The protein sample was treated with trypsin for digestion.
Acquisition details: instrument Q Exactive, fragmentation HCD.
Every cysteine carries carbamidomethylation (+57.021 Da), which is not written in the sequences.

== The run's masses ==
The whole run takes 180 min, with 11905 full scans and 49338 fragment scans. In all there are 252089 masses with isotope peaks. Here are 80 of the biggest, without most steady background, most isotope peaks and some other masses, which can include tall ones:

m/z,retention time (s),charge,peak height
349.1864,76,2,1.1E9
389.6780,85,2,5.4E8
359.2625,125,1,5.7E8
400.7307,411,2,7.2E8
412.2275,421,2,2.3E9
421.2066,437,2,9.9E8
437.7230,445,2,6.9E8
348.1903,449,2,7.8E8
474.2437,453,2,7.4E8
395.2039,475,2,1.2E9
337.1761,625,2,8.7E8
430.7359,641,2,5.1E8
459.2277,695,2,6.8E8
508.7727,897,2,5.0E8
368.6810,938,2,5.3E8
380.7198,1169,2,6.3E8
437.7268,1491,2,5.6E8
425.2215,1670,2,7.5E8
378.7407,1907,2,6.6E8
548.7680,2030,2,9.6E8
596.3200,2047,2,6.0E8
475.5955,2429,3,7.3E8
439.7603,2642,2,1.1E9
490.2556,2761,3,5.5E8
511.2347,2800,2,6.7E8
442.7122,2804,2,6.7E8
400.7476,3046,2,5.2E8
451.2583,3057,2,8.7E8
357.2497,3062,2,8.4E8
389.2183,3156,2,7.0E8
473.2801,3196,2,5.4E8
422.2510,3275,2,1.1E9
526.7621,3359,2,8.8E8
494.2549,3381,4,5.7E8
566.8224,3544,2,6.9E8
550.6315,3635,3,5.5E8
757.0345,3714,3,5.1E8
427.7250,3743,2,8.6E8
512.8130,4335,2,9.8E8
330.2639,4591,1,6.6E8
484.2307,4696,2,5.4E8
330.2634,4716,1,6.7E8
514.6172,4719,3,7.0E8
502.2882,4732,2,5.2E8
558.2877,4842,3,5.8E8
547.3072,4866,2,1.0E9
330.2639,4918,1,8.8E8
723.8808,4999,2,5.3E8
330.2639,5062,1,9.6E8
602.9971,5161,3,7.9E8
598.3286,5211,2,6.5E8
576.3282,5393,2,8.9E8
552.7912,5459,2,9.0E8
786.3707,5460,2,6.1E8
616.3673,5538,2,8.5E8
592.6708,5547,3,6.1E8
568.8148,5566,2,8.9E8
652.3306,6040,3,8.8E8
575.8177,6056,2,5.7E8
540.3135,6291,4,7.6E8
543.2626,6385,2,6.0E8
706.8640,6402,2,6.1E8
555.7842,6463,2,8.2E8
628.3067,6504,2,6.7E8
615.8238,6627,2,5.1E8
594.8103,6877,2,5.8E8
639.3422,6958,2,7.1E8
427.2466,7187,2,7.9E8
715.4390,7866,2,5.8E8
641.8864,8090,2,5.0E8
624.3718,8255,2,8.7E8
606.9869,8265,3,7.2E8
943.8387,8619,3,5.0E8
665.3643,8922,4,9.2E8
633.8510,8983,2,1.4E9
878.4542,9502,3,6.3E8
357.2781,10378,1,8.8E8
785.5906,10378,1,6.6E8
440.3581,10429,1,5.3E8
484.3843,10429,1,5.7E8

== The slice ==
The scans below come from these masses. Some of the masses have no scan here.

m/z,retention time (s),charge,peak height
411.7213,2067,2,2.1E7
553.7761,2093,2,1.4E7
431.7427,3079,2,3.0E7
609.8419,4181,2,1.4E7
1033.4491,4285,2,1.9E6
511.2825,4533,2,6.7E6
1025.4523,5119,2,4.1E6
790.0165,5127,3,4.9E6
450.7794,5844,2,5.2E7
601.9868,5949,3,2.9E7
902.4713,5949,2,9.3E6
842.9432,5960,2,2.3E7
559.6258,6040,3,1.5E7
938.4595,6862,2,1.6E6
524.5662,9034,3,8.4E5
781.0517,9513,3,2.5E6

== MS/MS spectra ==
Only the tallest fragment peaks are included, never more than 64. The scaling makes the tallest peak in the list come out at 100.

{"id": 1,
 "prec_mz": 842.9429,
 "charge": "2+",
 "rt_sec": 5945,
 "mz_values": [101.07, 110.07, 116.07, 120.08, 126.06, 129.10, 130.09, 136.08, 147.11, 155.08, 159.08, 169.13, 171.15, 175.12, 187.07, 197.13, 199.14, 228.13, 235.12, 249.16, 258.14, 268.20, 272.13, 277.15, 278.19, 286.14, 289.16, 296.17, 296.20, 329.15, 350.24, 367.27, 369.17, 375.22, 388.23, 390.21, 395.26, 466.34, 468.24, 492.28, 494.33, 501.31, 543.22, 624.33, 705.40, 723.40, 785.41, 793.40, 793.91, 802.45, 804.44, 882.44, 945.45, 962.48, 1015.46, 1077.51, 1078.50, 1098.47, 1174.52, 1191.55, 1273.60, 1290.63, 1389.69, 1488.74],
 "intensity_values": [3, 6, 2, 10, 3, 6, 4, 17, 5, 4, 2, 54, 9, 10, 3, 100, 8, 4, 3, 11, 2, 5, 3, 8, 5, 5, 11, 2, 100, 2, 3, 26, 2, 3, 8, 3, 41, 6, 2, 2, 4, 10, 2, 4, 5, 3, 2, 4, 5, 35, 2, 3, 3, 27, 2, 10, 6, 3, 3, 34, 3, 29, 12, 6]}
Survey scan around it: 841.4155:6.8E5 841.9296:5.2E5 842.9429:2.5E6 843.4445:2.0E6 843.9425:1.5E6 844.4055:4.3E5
Identified fragments: 175.12 = y1 +R, 289.16 = y2 +N, 388.23 = y3 +V, 501.31 = y4 +L, 705.40 = y6 +GF, 802.45 = y7 +P, 962.48 = y8 +C, 1077.51 = y9 +D, 1191.55 = y10 +N, 1290.63 = y11 +V, 1389.69 = y12 +V, 793.40 = y14 2+ +PV, 197.13 = b2 +VP, 296.20 = b3 +V, 395.26 = b4 +V, 494.33 = b5 +V, 723.40 = b7 +ND, 272.13 = y2-NH3, 945.45 = y8-NH3, 1174.52 = y10-NH3, 1273.60 = y11-NH3, 278.19 = b3-H2O, 169.13 = a2, 268.20 = a3, 367.27 = a4, 466.34 = a5, 155.08 = int PG, 171.15 = int VV-CO, 199.14 = int VV, 329.15 = int VND, 624.33 = int PVVVND, 120.08 = Imm-F, 793.91 = y14 2+ 13C
Best match: VPVVVNDCPGFLVNR, 99%

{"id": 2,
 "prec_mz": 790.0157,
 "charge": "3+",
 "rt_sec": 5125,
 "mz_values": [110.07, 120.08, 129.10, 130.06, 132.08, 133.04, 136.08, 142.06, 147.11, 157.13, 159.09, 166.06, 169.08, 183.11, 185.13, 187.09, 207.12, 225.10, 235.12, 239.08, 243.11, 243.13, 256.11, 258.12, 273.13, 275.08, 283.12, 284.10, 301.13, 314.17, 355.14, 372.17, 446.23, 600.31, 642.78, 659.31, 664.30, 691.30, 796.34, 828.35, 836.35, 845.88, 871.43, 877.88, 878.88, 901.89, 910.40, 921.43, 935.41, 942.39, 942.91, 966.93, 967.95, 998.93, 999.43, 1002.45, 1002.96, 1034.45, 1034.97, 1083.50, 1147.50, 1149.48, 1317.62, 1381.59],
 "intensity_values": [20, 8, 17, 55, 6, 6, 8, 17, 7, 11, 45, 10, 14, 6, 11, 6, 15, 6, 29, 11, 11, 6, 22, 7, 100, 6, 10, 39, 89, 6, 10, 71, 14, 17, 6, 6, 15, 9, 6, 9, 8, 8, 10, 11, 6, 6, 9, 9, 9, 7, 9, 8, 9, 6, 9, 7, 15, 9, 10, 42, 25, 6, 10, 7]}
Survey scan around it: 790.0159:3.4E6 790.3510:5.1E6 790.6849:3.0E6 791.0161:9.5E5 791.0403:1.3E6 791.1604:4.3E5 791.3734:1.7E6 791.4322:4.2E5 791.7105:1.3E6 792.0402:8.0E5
Identified fragments: 446.23 = y4, 664.30 = y6 +AM(+15.99), 836.35 = y8 +GD, 935.41 = y9 +V, 1147.50 = y11 +PD, 642.78 = y12 2+ +H, 1381.59 = y13 +P, 691.30 = y13 2+, 828.35 = y15 2+ +CN, 877.88 = y16 2+ +V, 942.39 = y17 2+ +E, 998.93 = y18 2+ +L, 1034.45 = y19 2+ +A, 301.13 = b2 +NW, 372.17 = b3 +A, 600.31 = y6-CH4SO, 1083.50 = y11-CH4SO, 659.31 = y13-CH4SO 2+, 796.34 = y15-CH4SO 2+, 845.88 = y16-CH4SO 2+, 910.40 = y17-CH4SO 2+, 966.93 = y18-CH4SO 2+, 283.12 = b2-H2O, 284.10 = b2-NH3, 355.14 = b3-NH3, 273.13 = a2, 157.13 = int AL-CO, 185.13 = int AL, 207.12 = int PH-CO, 235.12 = int PH, 243.13 = int LE, 258.12 = int WA, 275.08 = int CN, 314.17 = int ALE, 110.07 = Imm-H, 133.04 = Imm-C(cam), 159.09 = Imm-W, 999.43 = y18 2+ 13C
Best match: NWALEVCNPHPDVGDAM(+15.99)PSSR, 99%

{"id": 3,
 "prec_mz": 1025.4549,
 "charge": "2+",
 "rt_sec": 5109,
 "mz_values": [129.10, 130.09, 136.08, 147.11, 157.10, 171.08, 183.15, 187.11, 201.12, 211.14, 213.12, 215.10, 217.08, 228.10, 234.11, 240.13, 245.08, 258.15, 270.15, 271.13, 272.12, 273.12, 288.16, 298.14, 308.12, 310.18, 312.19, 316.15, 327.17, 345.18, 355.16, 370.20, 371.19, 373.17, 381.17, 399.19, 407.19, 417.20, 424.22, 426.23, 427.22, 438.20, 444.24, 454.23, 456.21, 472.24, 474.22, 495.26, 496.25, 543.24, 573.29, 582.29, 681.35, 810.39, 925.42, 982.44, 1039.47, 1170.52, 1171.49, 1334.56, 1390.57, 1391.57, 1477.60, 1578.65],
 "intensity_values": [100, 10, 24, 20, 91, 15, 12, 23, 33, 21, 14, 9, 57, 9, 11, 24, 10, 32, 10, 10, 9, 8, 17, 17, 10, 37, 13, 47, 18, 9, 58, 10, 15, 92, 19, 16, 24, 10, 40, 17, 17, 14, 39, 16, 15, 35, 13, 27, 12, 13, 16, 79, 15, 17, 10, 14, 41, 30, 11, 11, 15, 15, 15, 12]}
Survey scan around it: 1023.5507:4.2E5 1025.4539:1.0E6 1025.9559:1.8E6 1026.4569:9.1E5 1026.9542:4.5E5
Identified fragments: 147.11 = y1 +K, 310.18 = y2 +Y, 424.22 = y3 +N, 495.26 = y4 +A, 582.29 = y5 +S, 681.35 = y6 +V, 810.39 = y7 +E, 925.42 = y8 +D, 982.44 = y9 +G, 1039.47 = y10 +G, 1170.52 = y11 +M, 1477.60 = y14 +SGY, 1578.65 = y15 +T, 157.10 = b2 +GV, 258.15 = b3 +T, 373.17 = b4 +D, 472.24 = b5 +V, 573.29 = b6 +T, 130.09 = y1-NH3, 407.19 = y3-NH3, 240.13 = b3-H2O, 355.16 = b4-H2O, 454.23 = b5-H2O, 129.10 = a2, 345.18 = a4, 444.24 = a5, 187.11 = int VS, 201.12 = int VT, 215.10 = int DV, 217.08 = int TD, 245.08 = int DE, 270.15 = int VTS-H2O, 273.12 = int SAN, 288.16 = int VTS, 298.14 = int VTD-H2O, 308.12 = int SGY, 316.15 = int VTD, 417.20 = int TDVT, 136.08 = Imm-Y
Best match: GVTDVTSGYMGGDEVSANYK, 99%

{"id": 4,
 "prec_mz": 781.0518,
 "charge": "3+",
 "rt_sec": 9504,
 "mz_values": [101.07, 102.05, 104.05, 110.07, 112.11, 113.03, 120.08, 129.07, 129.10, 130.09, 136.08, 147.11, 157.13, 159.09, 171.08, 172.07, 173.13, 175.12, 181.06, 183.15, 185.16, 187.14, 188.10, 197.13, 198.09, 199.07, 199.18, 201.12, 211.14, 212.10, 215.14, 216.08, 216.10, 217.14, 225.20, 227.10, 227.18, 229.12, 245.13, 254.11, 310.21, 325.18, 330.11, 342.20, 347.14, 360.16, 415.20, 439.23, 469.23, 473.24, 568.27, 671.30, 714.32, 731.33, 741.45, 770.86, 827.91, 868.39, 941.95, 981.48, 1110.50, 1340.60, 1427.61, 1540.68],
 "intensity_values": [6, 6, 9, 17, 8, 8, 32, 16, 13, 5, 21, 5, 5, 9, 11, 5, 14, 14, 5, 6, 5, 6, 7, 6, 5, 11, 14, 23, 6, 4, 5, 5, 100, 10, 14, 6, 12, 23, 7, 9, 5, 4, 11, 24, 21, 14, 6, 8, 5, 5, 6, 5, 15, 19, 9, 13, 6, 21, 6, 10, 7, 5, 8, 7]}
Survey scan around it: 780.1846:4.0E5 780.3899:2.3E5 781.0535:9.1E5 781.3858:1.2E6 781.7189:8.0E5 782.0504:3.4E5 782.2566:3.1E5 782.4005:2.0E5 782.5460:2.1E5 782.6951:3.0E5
Identified fragments: 175.12 = y1 +R, 439.23 = y3 +TY, 568.27 = y4 +E, 731.33 = y5 +Y, 868.39 = y6 +H, 981.48 = y7 +L, 1110.50 = y8 +E, 1340.60 = y10 +TE, 714.32 = y11 2+ +S, 770.86 = y12 2+ +L, 216.10 = b2 +TN, 347.14 = b3 +M, 198.09 = b2-H2O, 199.07 = b2-NH3, 330.11 = b3-NH3, 671.30 = b6-NH3, 188.10 = a2, 173.13 = int LS-CO, 199.18 = int LI-CO, 201.12 = int LS, 217.14 = int ML-CO, 227.18 = int LI, 229.12 = int LD, 245.13 = int ML, 342.20 = int LDL, 360.16 = int MLD, 102.05 = Imm-E, 104.05 = Imm-M, 110.07 = Imm-H, 136.08 = Imm-Y
Best match: TNMLDLILSTEELHYETYR, 99%

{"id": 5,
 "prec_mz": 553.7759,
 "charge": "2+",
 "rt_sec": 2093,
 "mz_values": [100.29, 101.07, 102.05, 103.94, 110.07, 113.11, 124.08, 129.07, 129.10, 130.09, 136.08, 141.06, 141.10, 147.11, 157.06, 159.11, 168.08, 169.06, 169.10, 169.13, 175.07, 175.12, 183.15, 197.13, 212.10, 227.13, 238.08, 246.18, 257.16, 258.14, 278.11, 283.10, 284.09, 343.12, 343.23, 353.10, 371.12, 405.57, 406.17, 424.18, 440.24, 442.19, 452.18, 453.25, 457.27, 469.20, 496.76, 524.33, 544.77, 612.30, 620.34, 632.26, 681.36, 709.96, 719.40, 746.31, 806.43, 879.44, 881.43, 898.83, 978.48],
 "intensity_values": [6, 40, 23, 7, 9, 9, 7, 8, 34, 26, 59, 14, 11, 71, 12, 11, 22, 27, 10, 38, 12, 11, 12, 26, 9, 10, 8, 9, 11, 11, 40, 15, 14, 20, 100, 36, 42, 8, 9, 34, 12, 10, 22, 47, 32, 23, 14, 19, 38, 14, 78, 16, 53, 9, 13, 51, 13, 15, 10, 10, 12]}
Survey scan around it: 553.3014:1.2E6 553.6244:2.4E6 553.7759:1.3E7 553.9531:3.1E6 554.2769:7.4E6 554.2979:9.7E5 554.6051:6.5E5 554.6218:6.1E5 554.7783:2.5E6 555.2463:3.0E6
Identified fragments: 147.11 = y1 +K, 246.18 = y2 +V, 343.23 = y3 +P, 457.27 = y4 +N, 620.34 = y5 +Y, 719.40 = y6 +V, 806.43 = y7 +S, 978.48 = y9 +GD, 129.10 = y1-H2O, 130.09 = y1-NH3, 440.24 = y4-NH3, 168.08 = b2-H2O, 169.06 = b2-NH3, 283.10 = b3-H2O, 284.09 = b3-NH3, 371.12 = b4-NH3, 469.20 = b5-H2O, 632.26 = b6-H2O, 746.31 = b7-H2O, 101.07 = a1, 544.77 = precursor-H2O 2+, 169.13 = int PV-CO, 197.13 = int PV, 212.10 = int NP, 278.11 = int YN, 136.08 = Imm-Y
Best match: QGDSVYNPVK, 99%

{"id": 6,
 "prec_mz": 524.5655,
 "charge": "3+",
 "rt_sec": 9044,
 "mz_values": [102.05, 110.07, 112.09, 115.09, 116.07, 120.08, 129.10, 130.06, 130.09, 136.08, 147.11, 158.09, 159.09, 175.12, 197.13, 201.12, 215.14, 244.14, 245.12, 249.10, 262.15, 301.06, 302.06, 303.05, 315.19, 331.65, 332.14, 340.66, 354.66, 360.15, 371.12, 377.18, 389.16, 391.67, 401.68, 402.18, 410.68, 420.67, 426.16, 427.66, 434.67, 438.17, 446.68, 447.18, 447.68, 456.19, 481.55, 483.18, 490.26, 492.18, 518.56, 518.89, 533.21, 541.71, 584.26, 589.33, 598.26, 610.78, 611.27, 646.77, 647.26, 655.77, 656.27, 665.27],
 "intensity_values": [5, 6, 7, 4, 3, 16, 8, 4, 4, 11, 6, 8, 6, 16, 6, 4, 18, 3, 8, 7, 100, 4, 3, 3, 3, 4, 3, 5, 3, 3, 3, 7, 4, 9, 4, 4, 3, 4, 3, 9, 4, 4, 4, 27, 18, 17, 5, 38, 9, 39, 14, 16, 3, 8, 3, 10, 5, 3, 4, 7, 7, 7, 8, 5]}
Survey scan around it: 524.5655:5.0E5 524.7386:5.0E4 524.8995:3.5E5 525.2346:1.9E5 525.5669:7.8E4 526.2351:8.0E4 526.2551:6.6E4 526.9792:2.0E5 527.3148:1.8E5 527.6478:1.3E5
Identified fragments: 175.12 = y1 +R, 262.15 = y2 +S, 377.18 = y3 +D, 490.26 = y4 +L, 589.33 = y5 +V, 665.27 = y11 2+, 481.55 = y12 3+ +L, 158.09 = y1-NH3, 244.14 = y2-H2O, 245.12 = y2-NH3, 360.15 = y3-NH3, 102.05 = a1, 215.14 = a2, 518.56 = precursor-H2O 3+, 518.89 = precursor-NH3 3+, 112.09 = Imm-R-NH3, 159.09 = Imm-W
Best match: ELAGWICDVLDSR, carrying a calcium ion in place of two protons (+37.947 Da) at an undetermined site, 90%

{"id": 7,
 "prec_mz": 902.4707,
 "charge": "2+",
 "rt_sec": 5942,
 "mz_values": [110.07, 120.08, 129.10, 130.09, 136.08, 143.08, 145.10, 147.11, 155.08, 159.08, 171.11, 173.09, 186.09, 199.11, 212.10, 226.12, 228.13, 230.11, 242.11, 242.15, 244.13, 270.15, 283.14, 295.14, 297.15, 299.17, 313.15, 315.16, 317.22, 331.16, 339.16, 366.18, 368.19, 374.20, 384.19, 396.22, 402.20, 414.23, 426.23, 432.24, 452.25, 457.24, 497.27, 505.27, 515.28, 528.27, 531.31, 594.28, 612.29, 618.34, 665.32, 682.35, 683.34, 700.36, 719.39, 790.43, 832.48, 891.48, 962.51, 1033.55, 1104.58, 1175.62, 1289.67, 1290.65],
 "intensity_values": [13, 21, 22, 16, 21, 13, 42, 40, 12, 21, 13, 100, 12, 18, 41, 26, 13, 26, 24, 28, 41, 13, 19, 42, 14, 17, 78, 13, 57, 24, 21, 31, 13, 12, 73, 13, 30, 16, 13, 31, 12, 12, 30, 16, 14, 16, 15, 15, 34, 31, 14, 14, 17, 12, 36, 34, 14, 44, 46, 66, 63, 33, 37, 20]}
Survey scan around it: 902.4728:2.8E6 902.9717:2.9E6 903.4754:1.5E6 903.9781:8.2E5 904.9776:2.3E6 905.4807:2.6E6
Identified fragments: 147.11 = y1 +K, 317.22 = y3 +GI, 432.24 = y4 +D, 531.31 = y5 +V, 618.34 = y6 +S, 719.39 = y7 +T, 790.43 = y8 +A, 891.48 = y9 +T, 962.51 = y10 +A, 1033.55 = y11 +A, 1104.58 = y12 +A, 1175.62 = y13 +A, 1289.67 = y14 +N, 173.09 = b2 +TA, 244.13 = b3 +A, 331.16 = b4 +S, 402.20 = b5 +A, 515.28 = b6 +L, 700.36 = b8 +NA, 129.10 = y1-H2O, 130.09 = y1-NH3, 414.23 = y4-H2O, 155.08 = b2-H2O, 226.12 = b3-H2O, 313.15 = b4-H2O, 384.19 = b5-H2O, 497.27 = b6-H2O, 612.29 = b7-NH3, 682.35 = b8-H2O, 683.34 = b8-NH3, 145.10 = a2, 374.20 = a5, 143.08 = int AA, 159.08 = int AS, 171.11 = int GI, 186.09 = int NA, 212.10 = int AAS-H2O, 228.13 = int LN, 230.11 = int AAS, 299.17 = int ALN, 315.16 = int AAAT
Best match: TAASALNAAAATATSVDGIK, 99%

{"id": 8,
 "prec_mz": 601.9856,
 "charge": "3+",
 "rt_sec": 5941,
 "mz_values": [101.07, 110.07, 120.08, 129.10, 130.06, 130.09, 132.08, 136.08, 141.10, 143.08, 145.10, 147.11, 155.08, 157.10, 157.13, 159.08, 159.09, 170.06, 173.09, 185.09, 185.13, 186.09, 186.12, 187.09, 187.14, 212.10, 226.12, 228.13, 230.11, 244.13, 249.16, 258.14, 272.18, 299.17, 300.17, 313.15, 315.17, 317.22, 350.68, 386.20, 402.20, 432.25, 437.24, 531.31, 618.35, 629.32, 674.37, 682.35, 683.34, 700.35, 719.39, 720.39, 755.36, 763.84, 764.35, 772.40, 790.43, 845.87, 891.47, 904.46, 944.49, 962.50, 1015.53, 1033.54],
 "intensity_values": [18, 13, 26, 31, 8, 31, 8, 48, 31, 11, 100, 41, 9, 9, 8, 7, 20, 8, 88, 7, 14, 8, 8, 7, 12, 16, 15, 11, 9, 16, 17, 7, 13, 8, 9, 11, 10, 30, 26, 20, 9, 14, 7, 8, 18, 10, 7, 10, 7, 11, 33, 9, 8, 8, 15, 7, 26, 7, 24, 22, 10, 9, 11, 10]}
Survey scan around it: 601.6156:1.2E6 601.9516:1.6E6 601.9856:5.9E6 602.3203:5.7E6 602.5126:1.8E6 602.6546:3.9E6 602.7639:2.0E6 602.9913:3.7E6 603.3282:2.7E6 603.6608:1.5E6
Same neutral mass as scan 7, at another charge and at about the same time. Recurring here: that scan's y4, y5, y6, y7, y8, y9, y10 and y11.
Identified fragments: 147.11 = y1 +K, 317.22 = y3 +GI, 432.25 = y4 +D, 531.31 = y5 +V, 618.35 = y6 +S, 719.39 = y7 +T, 790.43 = y8 +A, 891.47 = y9 +T, 962.50 = y10 +A, 1033.54 = y11 +A, 173.09 = b2 +TA, 244.13 = b3 +A, 402.20 = b5 +SA, 629.32 = b7 +LN, 700.35 = b8 +A, 129.10 = y1-H2O, 130.09 = y1-NH3, 437.24 = y9-H2O 2+, 944.49 = y10-H2O, 1015.53 = y11-H2O, 772.40 = y17-NH3 2+, 155.08 = b2-H2O, 226.12 = b3-H2O, 313.15 = b4-H2O, 682.35 = b8-H2O, 683.34 = b8-NH3, 145.10 = a2, 143.08 = int AA, 157.13 = int AL-CO, 159.08 = int AS, 185.13 = int AL, 186.09 = int NA, 212.10 = int AAS-H2O, 228.13 = int LN, 230.11 = int AAS, 299.17 = int ALN, 315.17 = int AAAT, 386.20 = int SALN
Best match: TAASALNAAAATATSVDGIK, 99%

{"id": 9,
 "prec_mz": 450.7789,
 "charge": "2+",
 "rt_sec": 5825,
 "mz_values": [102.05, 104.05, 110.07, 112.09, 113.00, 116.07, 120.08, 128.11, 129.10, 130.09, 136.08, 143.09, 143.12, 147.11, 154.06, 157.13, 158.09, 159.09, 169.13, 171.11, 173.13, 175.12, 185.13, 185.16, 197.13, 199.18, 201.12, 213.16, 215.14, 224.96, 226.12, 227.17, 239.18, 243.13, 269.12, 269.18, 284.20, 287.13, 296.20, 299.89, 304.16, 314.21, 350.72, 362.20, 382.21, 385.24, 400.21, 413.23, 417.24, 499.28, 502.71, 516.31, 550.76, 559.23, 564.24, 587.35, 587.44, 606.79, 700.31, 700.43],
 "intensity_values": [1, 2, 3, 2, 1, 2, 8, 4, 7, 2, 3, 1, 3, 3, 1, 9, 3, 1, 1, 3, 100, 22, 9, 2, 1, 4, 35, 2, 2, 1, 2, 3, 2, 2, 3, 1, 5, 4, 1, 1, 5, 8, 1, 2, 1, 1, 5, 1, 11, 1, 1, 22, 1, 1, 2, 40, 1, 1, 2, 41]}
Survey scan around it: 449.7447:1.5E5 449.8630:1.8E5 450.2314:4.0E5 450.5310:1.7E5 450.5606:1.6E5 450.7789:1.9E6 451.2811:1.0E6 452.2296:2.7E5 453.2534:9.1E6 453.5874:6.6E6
Identified fragments: 175.12 = y1 +R, 304.16 = y2 +E, 417.24 = y3 +L, 516.31 = y4 +V, 587.35 = y5 +A, 700.43 = y6 +L, 350.72 = y6 2+, 201.12 = b2 +SL, 314.21 = b3 +L, 385.24 = b4 +A, 158.09 = y1-NH3, 287.13 = y2-NH3, 400.21 = y3-NH3, 296.20 = b3-H2O, 173.13 = a2, 143.12 = int AV-CO, 157.13 = int LA-CO, 171.11 = int AV, 185.13 = int LA, 185.16 = int VL-CO, 199.18 = int LL-CO, 213.16 = int VL, 215.14 = int LE-CO, 227.17 = int LL, 243.13 = int LE, 284.20 = int LAV, 102.05 = Imm-E, 112.09 = Imm-R-NH3
Best match: SLLAVLER, 99%

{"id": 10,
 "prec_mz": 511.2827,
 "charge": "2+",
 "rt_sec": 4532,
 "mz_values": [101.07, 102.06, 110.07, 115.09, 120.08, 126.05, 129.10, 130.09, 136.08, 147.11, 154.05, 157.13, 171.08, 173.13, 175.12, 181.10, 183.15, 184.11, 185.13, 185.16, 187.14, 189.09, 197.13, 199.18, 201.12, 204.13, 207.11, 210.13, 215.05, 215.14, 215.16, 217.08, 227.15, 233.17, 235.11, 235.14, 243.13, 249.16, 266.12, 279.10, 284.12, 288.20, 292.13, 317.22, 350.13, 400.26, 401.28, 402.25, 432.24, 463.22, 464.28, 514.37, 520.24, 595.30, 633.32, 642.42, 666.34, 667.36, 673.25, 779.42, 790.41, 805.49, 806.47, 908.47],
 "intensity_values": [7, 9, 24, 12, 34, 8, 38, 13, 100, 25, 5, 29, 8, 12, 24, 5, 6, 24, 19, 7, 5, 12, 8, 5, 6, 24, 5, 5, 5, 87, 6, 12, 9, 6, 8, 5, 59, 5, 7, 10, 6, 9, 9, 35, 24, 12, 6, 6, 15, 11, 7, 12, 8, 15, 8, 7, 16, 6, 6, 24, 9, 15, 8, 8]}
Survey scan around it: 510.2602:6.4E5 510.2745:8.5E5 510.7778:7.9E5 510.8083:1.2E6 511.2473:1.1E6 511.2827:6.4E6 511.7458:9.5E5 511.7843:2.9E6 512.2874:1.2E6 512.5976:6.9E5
Identified fragments: 147.11 = y1 +K, 204.13 = y2 +G, 317.22 = y3 +I, 432.24 = y4 +D, 595.30 = y5 +Y, 666.34 = y6 +A, 779.42 = y7 +I, 908.47 = y8 +E, 243.13 = b2 +IE, 129.10 = y1-H2O, 130.09 = y1-NH3, 215.14 = a2, 157.13 = int IA-CO, 185.13 = int IA, 207.11 = int AY-CO, 235.11 = int AY, 279.10 = int YD, 350.13 = int AYD, 463.22 = int IAYD, 102.06 = Imm-E, 136.08 = Imm-Y
Best match: IEIAYDIGK, 99%

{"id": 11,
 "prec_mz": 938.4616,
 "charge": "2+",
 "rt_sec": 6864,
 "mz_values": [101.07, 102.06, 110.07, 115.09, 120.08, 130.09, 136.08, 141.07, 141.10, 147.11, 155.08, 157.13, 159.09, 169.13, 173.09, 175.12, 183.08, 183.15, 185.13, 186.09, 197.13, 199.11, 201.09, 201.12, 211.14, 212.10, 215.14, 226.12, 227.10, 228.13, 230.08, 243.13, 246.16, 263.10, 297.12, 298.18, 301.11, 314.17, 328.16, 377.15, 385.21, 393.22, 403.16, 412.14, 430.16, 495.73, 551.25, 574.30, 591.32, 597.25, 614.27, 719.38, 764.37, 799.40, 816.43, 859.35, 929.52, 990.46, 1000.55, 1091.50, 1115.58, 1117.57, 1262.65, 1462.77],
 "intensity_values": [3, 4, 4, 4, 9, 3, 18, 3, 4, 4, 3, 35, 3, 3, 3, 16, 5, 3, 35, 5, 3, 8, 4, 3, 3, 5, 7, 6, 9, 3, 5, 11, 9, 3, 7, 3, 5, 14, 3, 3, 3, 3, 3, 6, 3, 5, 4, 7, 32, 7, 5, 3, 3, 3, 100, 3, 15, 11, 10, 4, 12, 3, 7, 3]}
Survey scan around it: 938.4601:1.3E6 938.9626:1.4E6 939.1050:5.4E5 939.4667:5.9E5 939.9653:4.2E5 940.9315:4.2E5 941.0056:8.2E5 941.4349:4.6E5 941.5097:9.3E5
Identified fragments: 175.12 = y1 +R, 246.16 = y2 +A, 393.22 = y3 +F, 591.32 = y5 +PT, 719.38 = y6 +Q, 816.43 = y7 +P, 929.52 = y8 +L, 1000.55 = y9 +A, 1115.58 = y10 +D, 1262.65 = y11 +F, 185.13 = b2 +AL, 314.17 = b3 +E, 385.21 = b4 +A, 574.30 = y5-NH3, 799.40 = y7-NH3, 597.25 = b6-NH3, 859.35 = b8-NH3, 157.13 = a2, 173.09 = int EA-CO, 183.08 = int EA-H2O, 183.15 = int LP-CO, 186.09 = int AN, 199.11 = int PT, 201.09 = int EA, 211.14 = int LP, 215.14 = int LE-CO, 226.12 = int PQ, 230.08 = int ND, 243.13 = int LE, 263.10 = int DF, 301.11 = int AND, 377.15 = int NDF, 430.16 = int EAND, 101.07 = Imm-Q, 102.06 = Imm-E, 120.08 = Imm-F
Best match: ALEANDFDALPQPTFAR, 99%

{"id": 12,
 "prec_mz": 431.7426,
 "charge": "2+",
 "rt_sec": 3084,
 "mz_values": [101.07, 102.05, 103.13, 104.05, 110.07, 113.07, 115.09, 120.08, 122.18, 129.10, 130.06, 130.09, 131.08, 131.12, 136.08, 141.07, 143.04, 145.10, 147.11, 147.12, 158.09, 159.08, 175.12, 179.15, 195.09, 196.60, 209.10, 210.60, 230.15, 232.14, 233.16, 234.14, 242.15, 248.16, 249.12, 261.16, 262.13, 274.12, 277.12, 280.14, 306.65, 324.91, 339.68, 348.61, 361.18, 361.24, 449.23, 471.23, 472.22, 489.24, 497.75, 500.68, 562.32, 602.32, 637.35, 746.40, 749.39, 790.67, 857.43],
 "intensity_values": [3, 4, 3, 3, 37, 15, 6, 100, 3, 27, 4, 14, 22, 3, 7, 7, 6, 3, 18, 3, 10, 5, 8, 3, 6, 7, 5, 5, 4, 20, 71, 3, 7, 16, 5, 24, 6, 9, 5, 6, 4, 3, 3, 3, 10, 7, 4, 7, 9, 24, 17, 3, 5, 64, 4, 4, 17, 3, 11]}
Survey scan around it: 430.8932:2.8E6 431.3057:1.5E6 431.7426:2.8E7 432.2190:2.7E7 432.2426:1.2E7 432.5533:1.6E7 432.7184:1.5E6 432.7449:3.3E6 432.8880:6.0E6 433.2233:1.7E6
Identified fragments: 175.12 = y1 +R, 232.14 = y2 +G, 361.18 = y3 +E, 489.24 = y4 +Q, 602.32 = y5 +L, 749.39 = y6 +F, 261.16 = b2 +LF, 158.09 = y1-NH3, 471.23 = y4-H2O, 472.22 = y4-NH3, 233.16 = a2, 242.15 = int LQ, 101.07 = Imm-Q, 102.05 = Imm-E, 120.08 = Imm-F
Best match: LFLQEGR, 95%

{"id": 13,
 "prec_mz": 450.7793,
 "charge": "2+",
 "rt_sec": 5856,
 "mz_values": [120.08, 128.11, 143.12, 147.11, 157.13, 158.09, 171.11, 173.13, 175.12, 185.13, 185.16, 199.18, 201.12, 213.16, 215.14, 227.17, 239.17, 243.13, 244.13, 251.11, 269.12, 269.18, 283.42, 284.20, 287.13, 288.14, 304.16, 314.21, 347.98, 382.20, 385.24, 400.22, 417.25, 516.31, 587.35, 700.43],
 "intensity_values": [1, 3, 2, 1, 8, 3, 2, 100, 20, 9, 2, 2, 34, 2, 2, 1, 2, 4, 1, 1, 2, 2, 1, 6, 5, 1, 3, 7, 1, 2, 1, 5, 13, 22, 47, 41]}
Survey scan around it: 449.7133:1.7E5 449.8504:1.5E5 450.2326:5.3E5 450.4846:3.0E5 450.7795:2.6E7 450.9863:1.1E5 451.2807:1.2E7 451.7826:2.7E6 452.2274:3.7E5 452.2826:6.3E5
The same precursor as scan 9. Shared peaks include that scan's b3, b4, y1, y2, y3, y4, y5 and y6.
Identified fragments: 175.12 = y1 +R, 304.16 = y2 +E, 417.25 = y3 +L, 516.31 = y4 +V, 587.35 = y5 +A, 700.43 = y6 +L, 201.12 = b2 +SL, 314.21 = b3 +L, 385.24 = b4 +A, 158.09 = y1-NH3, 287.13 = y2-NH3, 400.22 = y3-NH3, 173.13 = a2, 143.12 = int AV-CO, 157.13 = int LA-CO, 171.11 = int AV, 185.13 = int LA, 185.16 = int VL-CO, 199.18 = int LL-CO, 213.16 = int VL, 215.14 = int LE-CO, 227.17 = int LL, 243.13 = int LE, 284.20 = int LAV
Best match: SLLAVLER, 99%

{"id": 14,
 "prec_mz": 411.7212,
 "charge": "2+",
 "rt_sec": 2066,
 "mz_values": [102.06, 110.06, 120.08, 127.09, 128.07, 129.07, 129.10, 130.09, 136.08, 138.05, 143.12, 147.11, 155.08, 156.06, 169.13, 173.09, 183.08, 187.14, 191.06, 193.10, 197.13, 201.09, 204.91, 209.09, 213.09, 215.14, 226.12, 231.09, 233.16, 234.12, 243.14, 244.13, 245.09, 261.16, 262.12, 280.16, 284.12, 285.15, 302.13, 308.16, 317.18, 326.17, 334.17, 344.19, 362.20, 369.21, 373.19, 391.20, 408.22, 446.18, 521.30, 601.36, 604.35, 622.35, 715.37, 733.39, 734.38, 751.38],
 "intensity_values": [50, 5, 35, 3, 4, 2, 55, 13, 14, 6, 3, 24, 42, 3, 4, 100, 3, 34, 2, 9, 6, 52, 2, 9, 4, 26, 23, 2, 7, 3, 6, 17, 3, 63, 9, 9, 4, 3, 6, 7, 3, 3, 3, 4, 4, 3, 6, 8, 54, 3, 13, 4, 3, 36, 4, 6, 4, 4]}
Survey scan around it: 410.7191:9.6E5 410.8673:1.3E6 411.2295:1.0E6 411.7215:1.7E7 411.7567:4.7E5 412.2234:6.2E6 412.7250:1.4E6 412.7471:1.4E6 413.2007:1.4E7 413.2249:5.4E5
Identified fragments: no assignments
Best match: unknown

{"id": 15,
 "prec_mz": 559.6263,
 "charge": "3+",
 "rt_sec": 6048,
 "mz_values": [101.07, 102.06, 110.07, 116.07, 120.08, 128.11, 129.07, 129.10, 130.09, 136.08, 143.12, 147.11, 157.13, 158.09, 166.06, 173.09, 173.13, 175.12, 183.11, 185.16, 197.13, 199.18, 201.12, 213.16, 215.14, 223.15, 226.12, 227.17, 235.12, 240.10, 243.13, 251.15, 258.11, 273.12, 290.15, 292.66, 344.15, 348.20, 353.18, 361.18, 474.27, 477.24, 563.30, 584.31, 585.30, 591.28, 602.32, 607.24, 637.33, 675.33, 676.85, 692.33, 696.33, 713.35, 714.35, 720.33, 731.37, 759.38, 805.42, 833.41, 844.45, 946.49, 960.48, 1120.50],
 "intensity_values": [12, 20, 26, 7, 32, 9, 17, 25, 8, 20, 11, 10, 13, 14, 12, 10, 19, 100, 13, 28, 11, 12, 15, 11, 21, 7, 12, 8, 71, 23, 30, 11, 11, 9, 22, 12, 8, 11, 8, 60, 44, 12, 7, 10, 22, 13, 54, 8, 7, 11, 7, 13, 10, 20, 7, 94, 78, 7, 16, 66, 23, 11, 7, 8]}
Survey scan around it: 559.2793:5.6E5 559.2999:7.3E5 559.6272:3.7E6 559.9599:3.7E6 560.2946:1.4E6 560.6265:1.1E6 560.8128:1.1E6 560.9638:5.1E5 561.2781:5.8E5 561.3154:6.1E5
Identified fragments: 175.12 = y1 +R, 290.15 = y2 +D, 361.18 = y3 +A, 474.27 = y4 +L, 602.32 = y5 +Q, 731.37 = y6 +E, 844.45 = y7 +I, 235.12 = b2 +PH, 348.20 = b3 +I, 477.24 = b4 +E, 591.28 = b6 +GG, 720.33 = b7 +E, 833.41 = b8 +I, 946.49 = b9 +I, 158.09 = y1-NH3, 273.12 = y2-NH3, 344.15 = y3-NH3, 584.31 = y5-H2O, 585.30 = y5-NH3, 292.66 = y5-H2O 2+, 713.35 = y6-H2O, 714.35 = y6-NH3, 563.30 = y10-H2O 2+, 805.42 = a8, 199.18 = int II-CO, 215.14 = int IE-CO, 223.15 = int HI-CO, 227.17 = int II, 240.10 = int EQ-H2O, 243.13 = int IE, 251.15 = int HI, 258.11 = int EQ, 101.07 = Imm-Q, 102.06 = Imm-E, 110.07 = Imm-H
Best match: PHIEGGEIIEQLADR, 99%

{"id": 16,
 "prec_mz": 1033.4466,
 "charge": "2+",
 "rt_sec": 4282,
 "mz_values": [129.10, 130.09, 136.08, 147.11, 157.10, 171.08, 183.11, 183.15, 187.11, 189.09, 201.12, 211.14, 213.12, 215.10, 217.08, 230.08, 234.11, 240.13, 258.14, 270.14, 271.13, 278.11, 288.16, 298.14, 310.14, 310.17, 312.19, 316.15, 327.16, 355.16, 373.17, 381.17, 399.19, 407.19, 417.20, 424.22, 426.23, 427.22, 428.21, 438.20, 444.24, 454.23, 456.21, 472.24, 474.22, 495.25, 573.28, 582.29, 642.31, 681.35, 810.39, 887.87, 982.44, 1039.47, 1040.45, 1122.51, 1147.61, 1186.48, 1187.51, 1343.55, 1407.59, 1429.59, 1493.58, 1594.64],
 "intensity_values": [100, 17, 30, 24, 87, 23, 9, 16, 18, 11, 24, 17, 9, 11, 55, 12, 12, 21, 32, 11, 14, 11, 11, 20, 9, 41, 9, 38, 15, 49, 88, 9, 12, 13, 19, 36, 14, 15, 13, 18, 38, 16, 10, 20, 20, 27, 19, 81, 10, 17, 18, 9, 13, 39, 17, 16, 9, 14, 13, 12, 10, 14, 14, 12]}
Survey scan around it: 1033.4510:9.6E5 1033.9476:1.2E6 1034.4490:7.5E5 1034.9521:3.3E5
Against scan 3, this peptide measures about 15.98 Da heavier. The peaks in common include that scan's y1, y2, y3, y4, y5, y6, y9 and y10.
Identified fragments: 147.11 = y1 +K, 310.17 = y2 +Y, 424.22 = y3 +N, 495.25 = y4 +A, 582.29 = y5 +S, 681.35 = y6 +V, 982.44 = y9 +GDE, 1039.47 = y10 +G, 157.10 = b2 +GV, 258.14 = b3 +T, 373.17 = b4 +D, 472.24 = b5 +V, 573.28 = b6 +T, 130.09 = y1-NH3, 407.19 = y3-NH3, 240.13 = b3-H2O, 355.16 = b4-H2O, 454.23 = b5-H2O, 642.31 = b7-H2O, 129.10 = a2, 444.24 = a5, 171.08 = int TS-H2O, 183.11 = int VT-H2O, 187.11 = int VS, 189.09 = int TS, 201.12 = int VT, 215.10 = int DV, 217.08 = int TD, 278.11 = int NY, 298.14 = int VTD-H2O, 316.15 = int VTD, 417.20 = int TDVT, 136.08 = Imm-Y
Best match: GVTDVTSGYM(+15.99)GGDEVSANYK, 99%

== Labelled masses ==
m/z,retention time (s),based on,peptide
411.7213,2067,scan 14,unknown
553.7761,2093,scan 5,QGDSVYNPVK
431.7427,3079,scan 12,LFLQEGR
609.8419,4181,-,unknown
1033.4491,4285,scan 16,GVTDVTSGYM(+15.99)GGDEVSANYK
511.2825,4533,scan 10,IEIAYDIGK
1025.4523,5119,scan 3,GVTDVTSGYMGGDEVSANYK
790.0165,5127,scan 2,NWALEVCNPHPDVGDAM(+15.99)PSSR
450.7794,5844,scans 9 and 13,SLLAVLER
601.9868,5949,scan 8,TAASALNAAAATATSVDGIK
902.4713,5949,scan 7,TAASALNAAAATATSVDGIK
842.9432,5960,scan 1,VPVVVNDCPGFLVNR
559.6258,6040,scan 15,PHIEGGEIIEQLADR
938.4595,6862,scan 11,ALEANDFDALPQPTFAR
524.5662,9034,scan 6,ELAGWICDVLDSR + a calcium ion in place of two protons (+37.947 Da) (site open)
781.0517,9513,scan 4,TNMLDLILSTEELHYETYR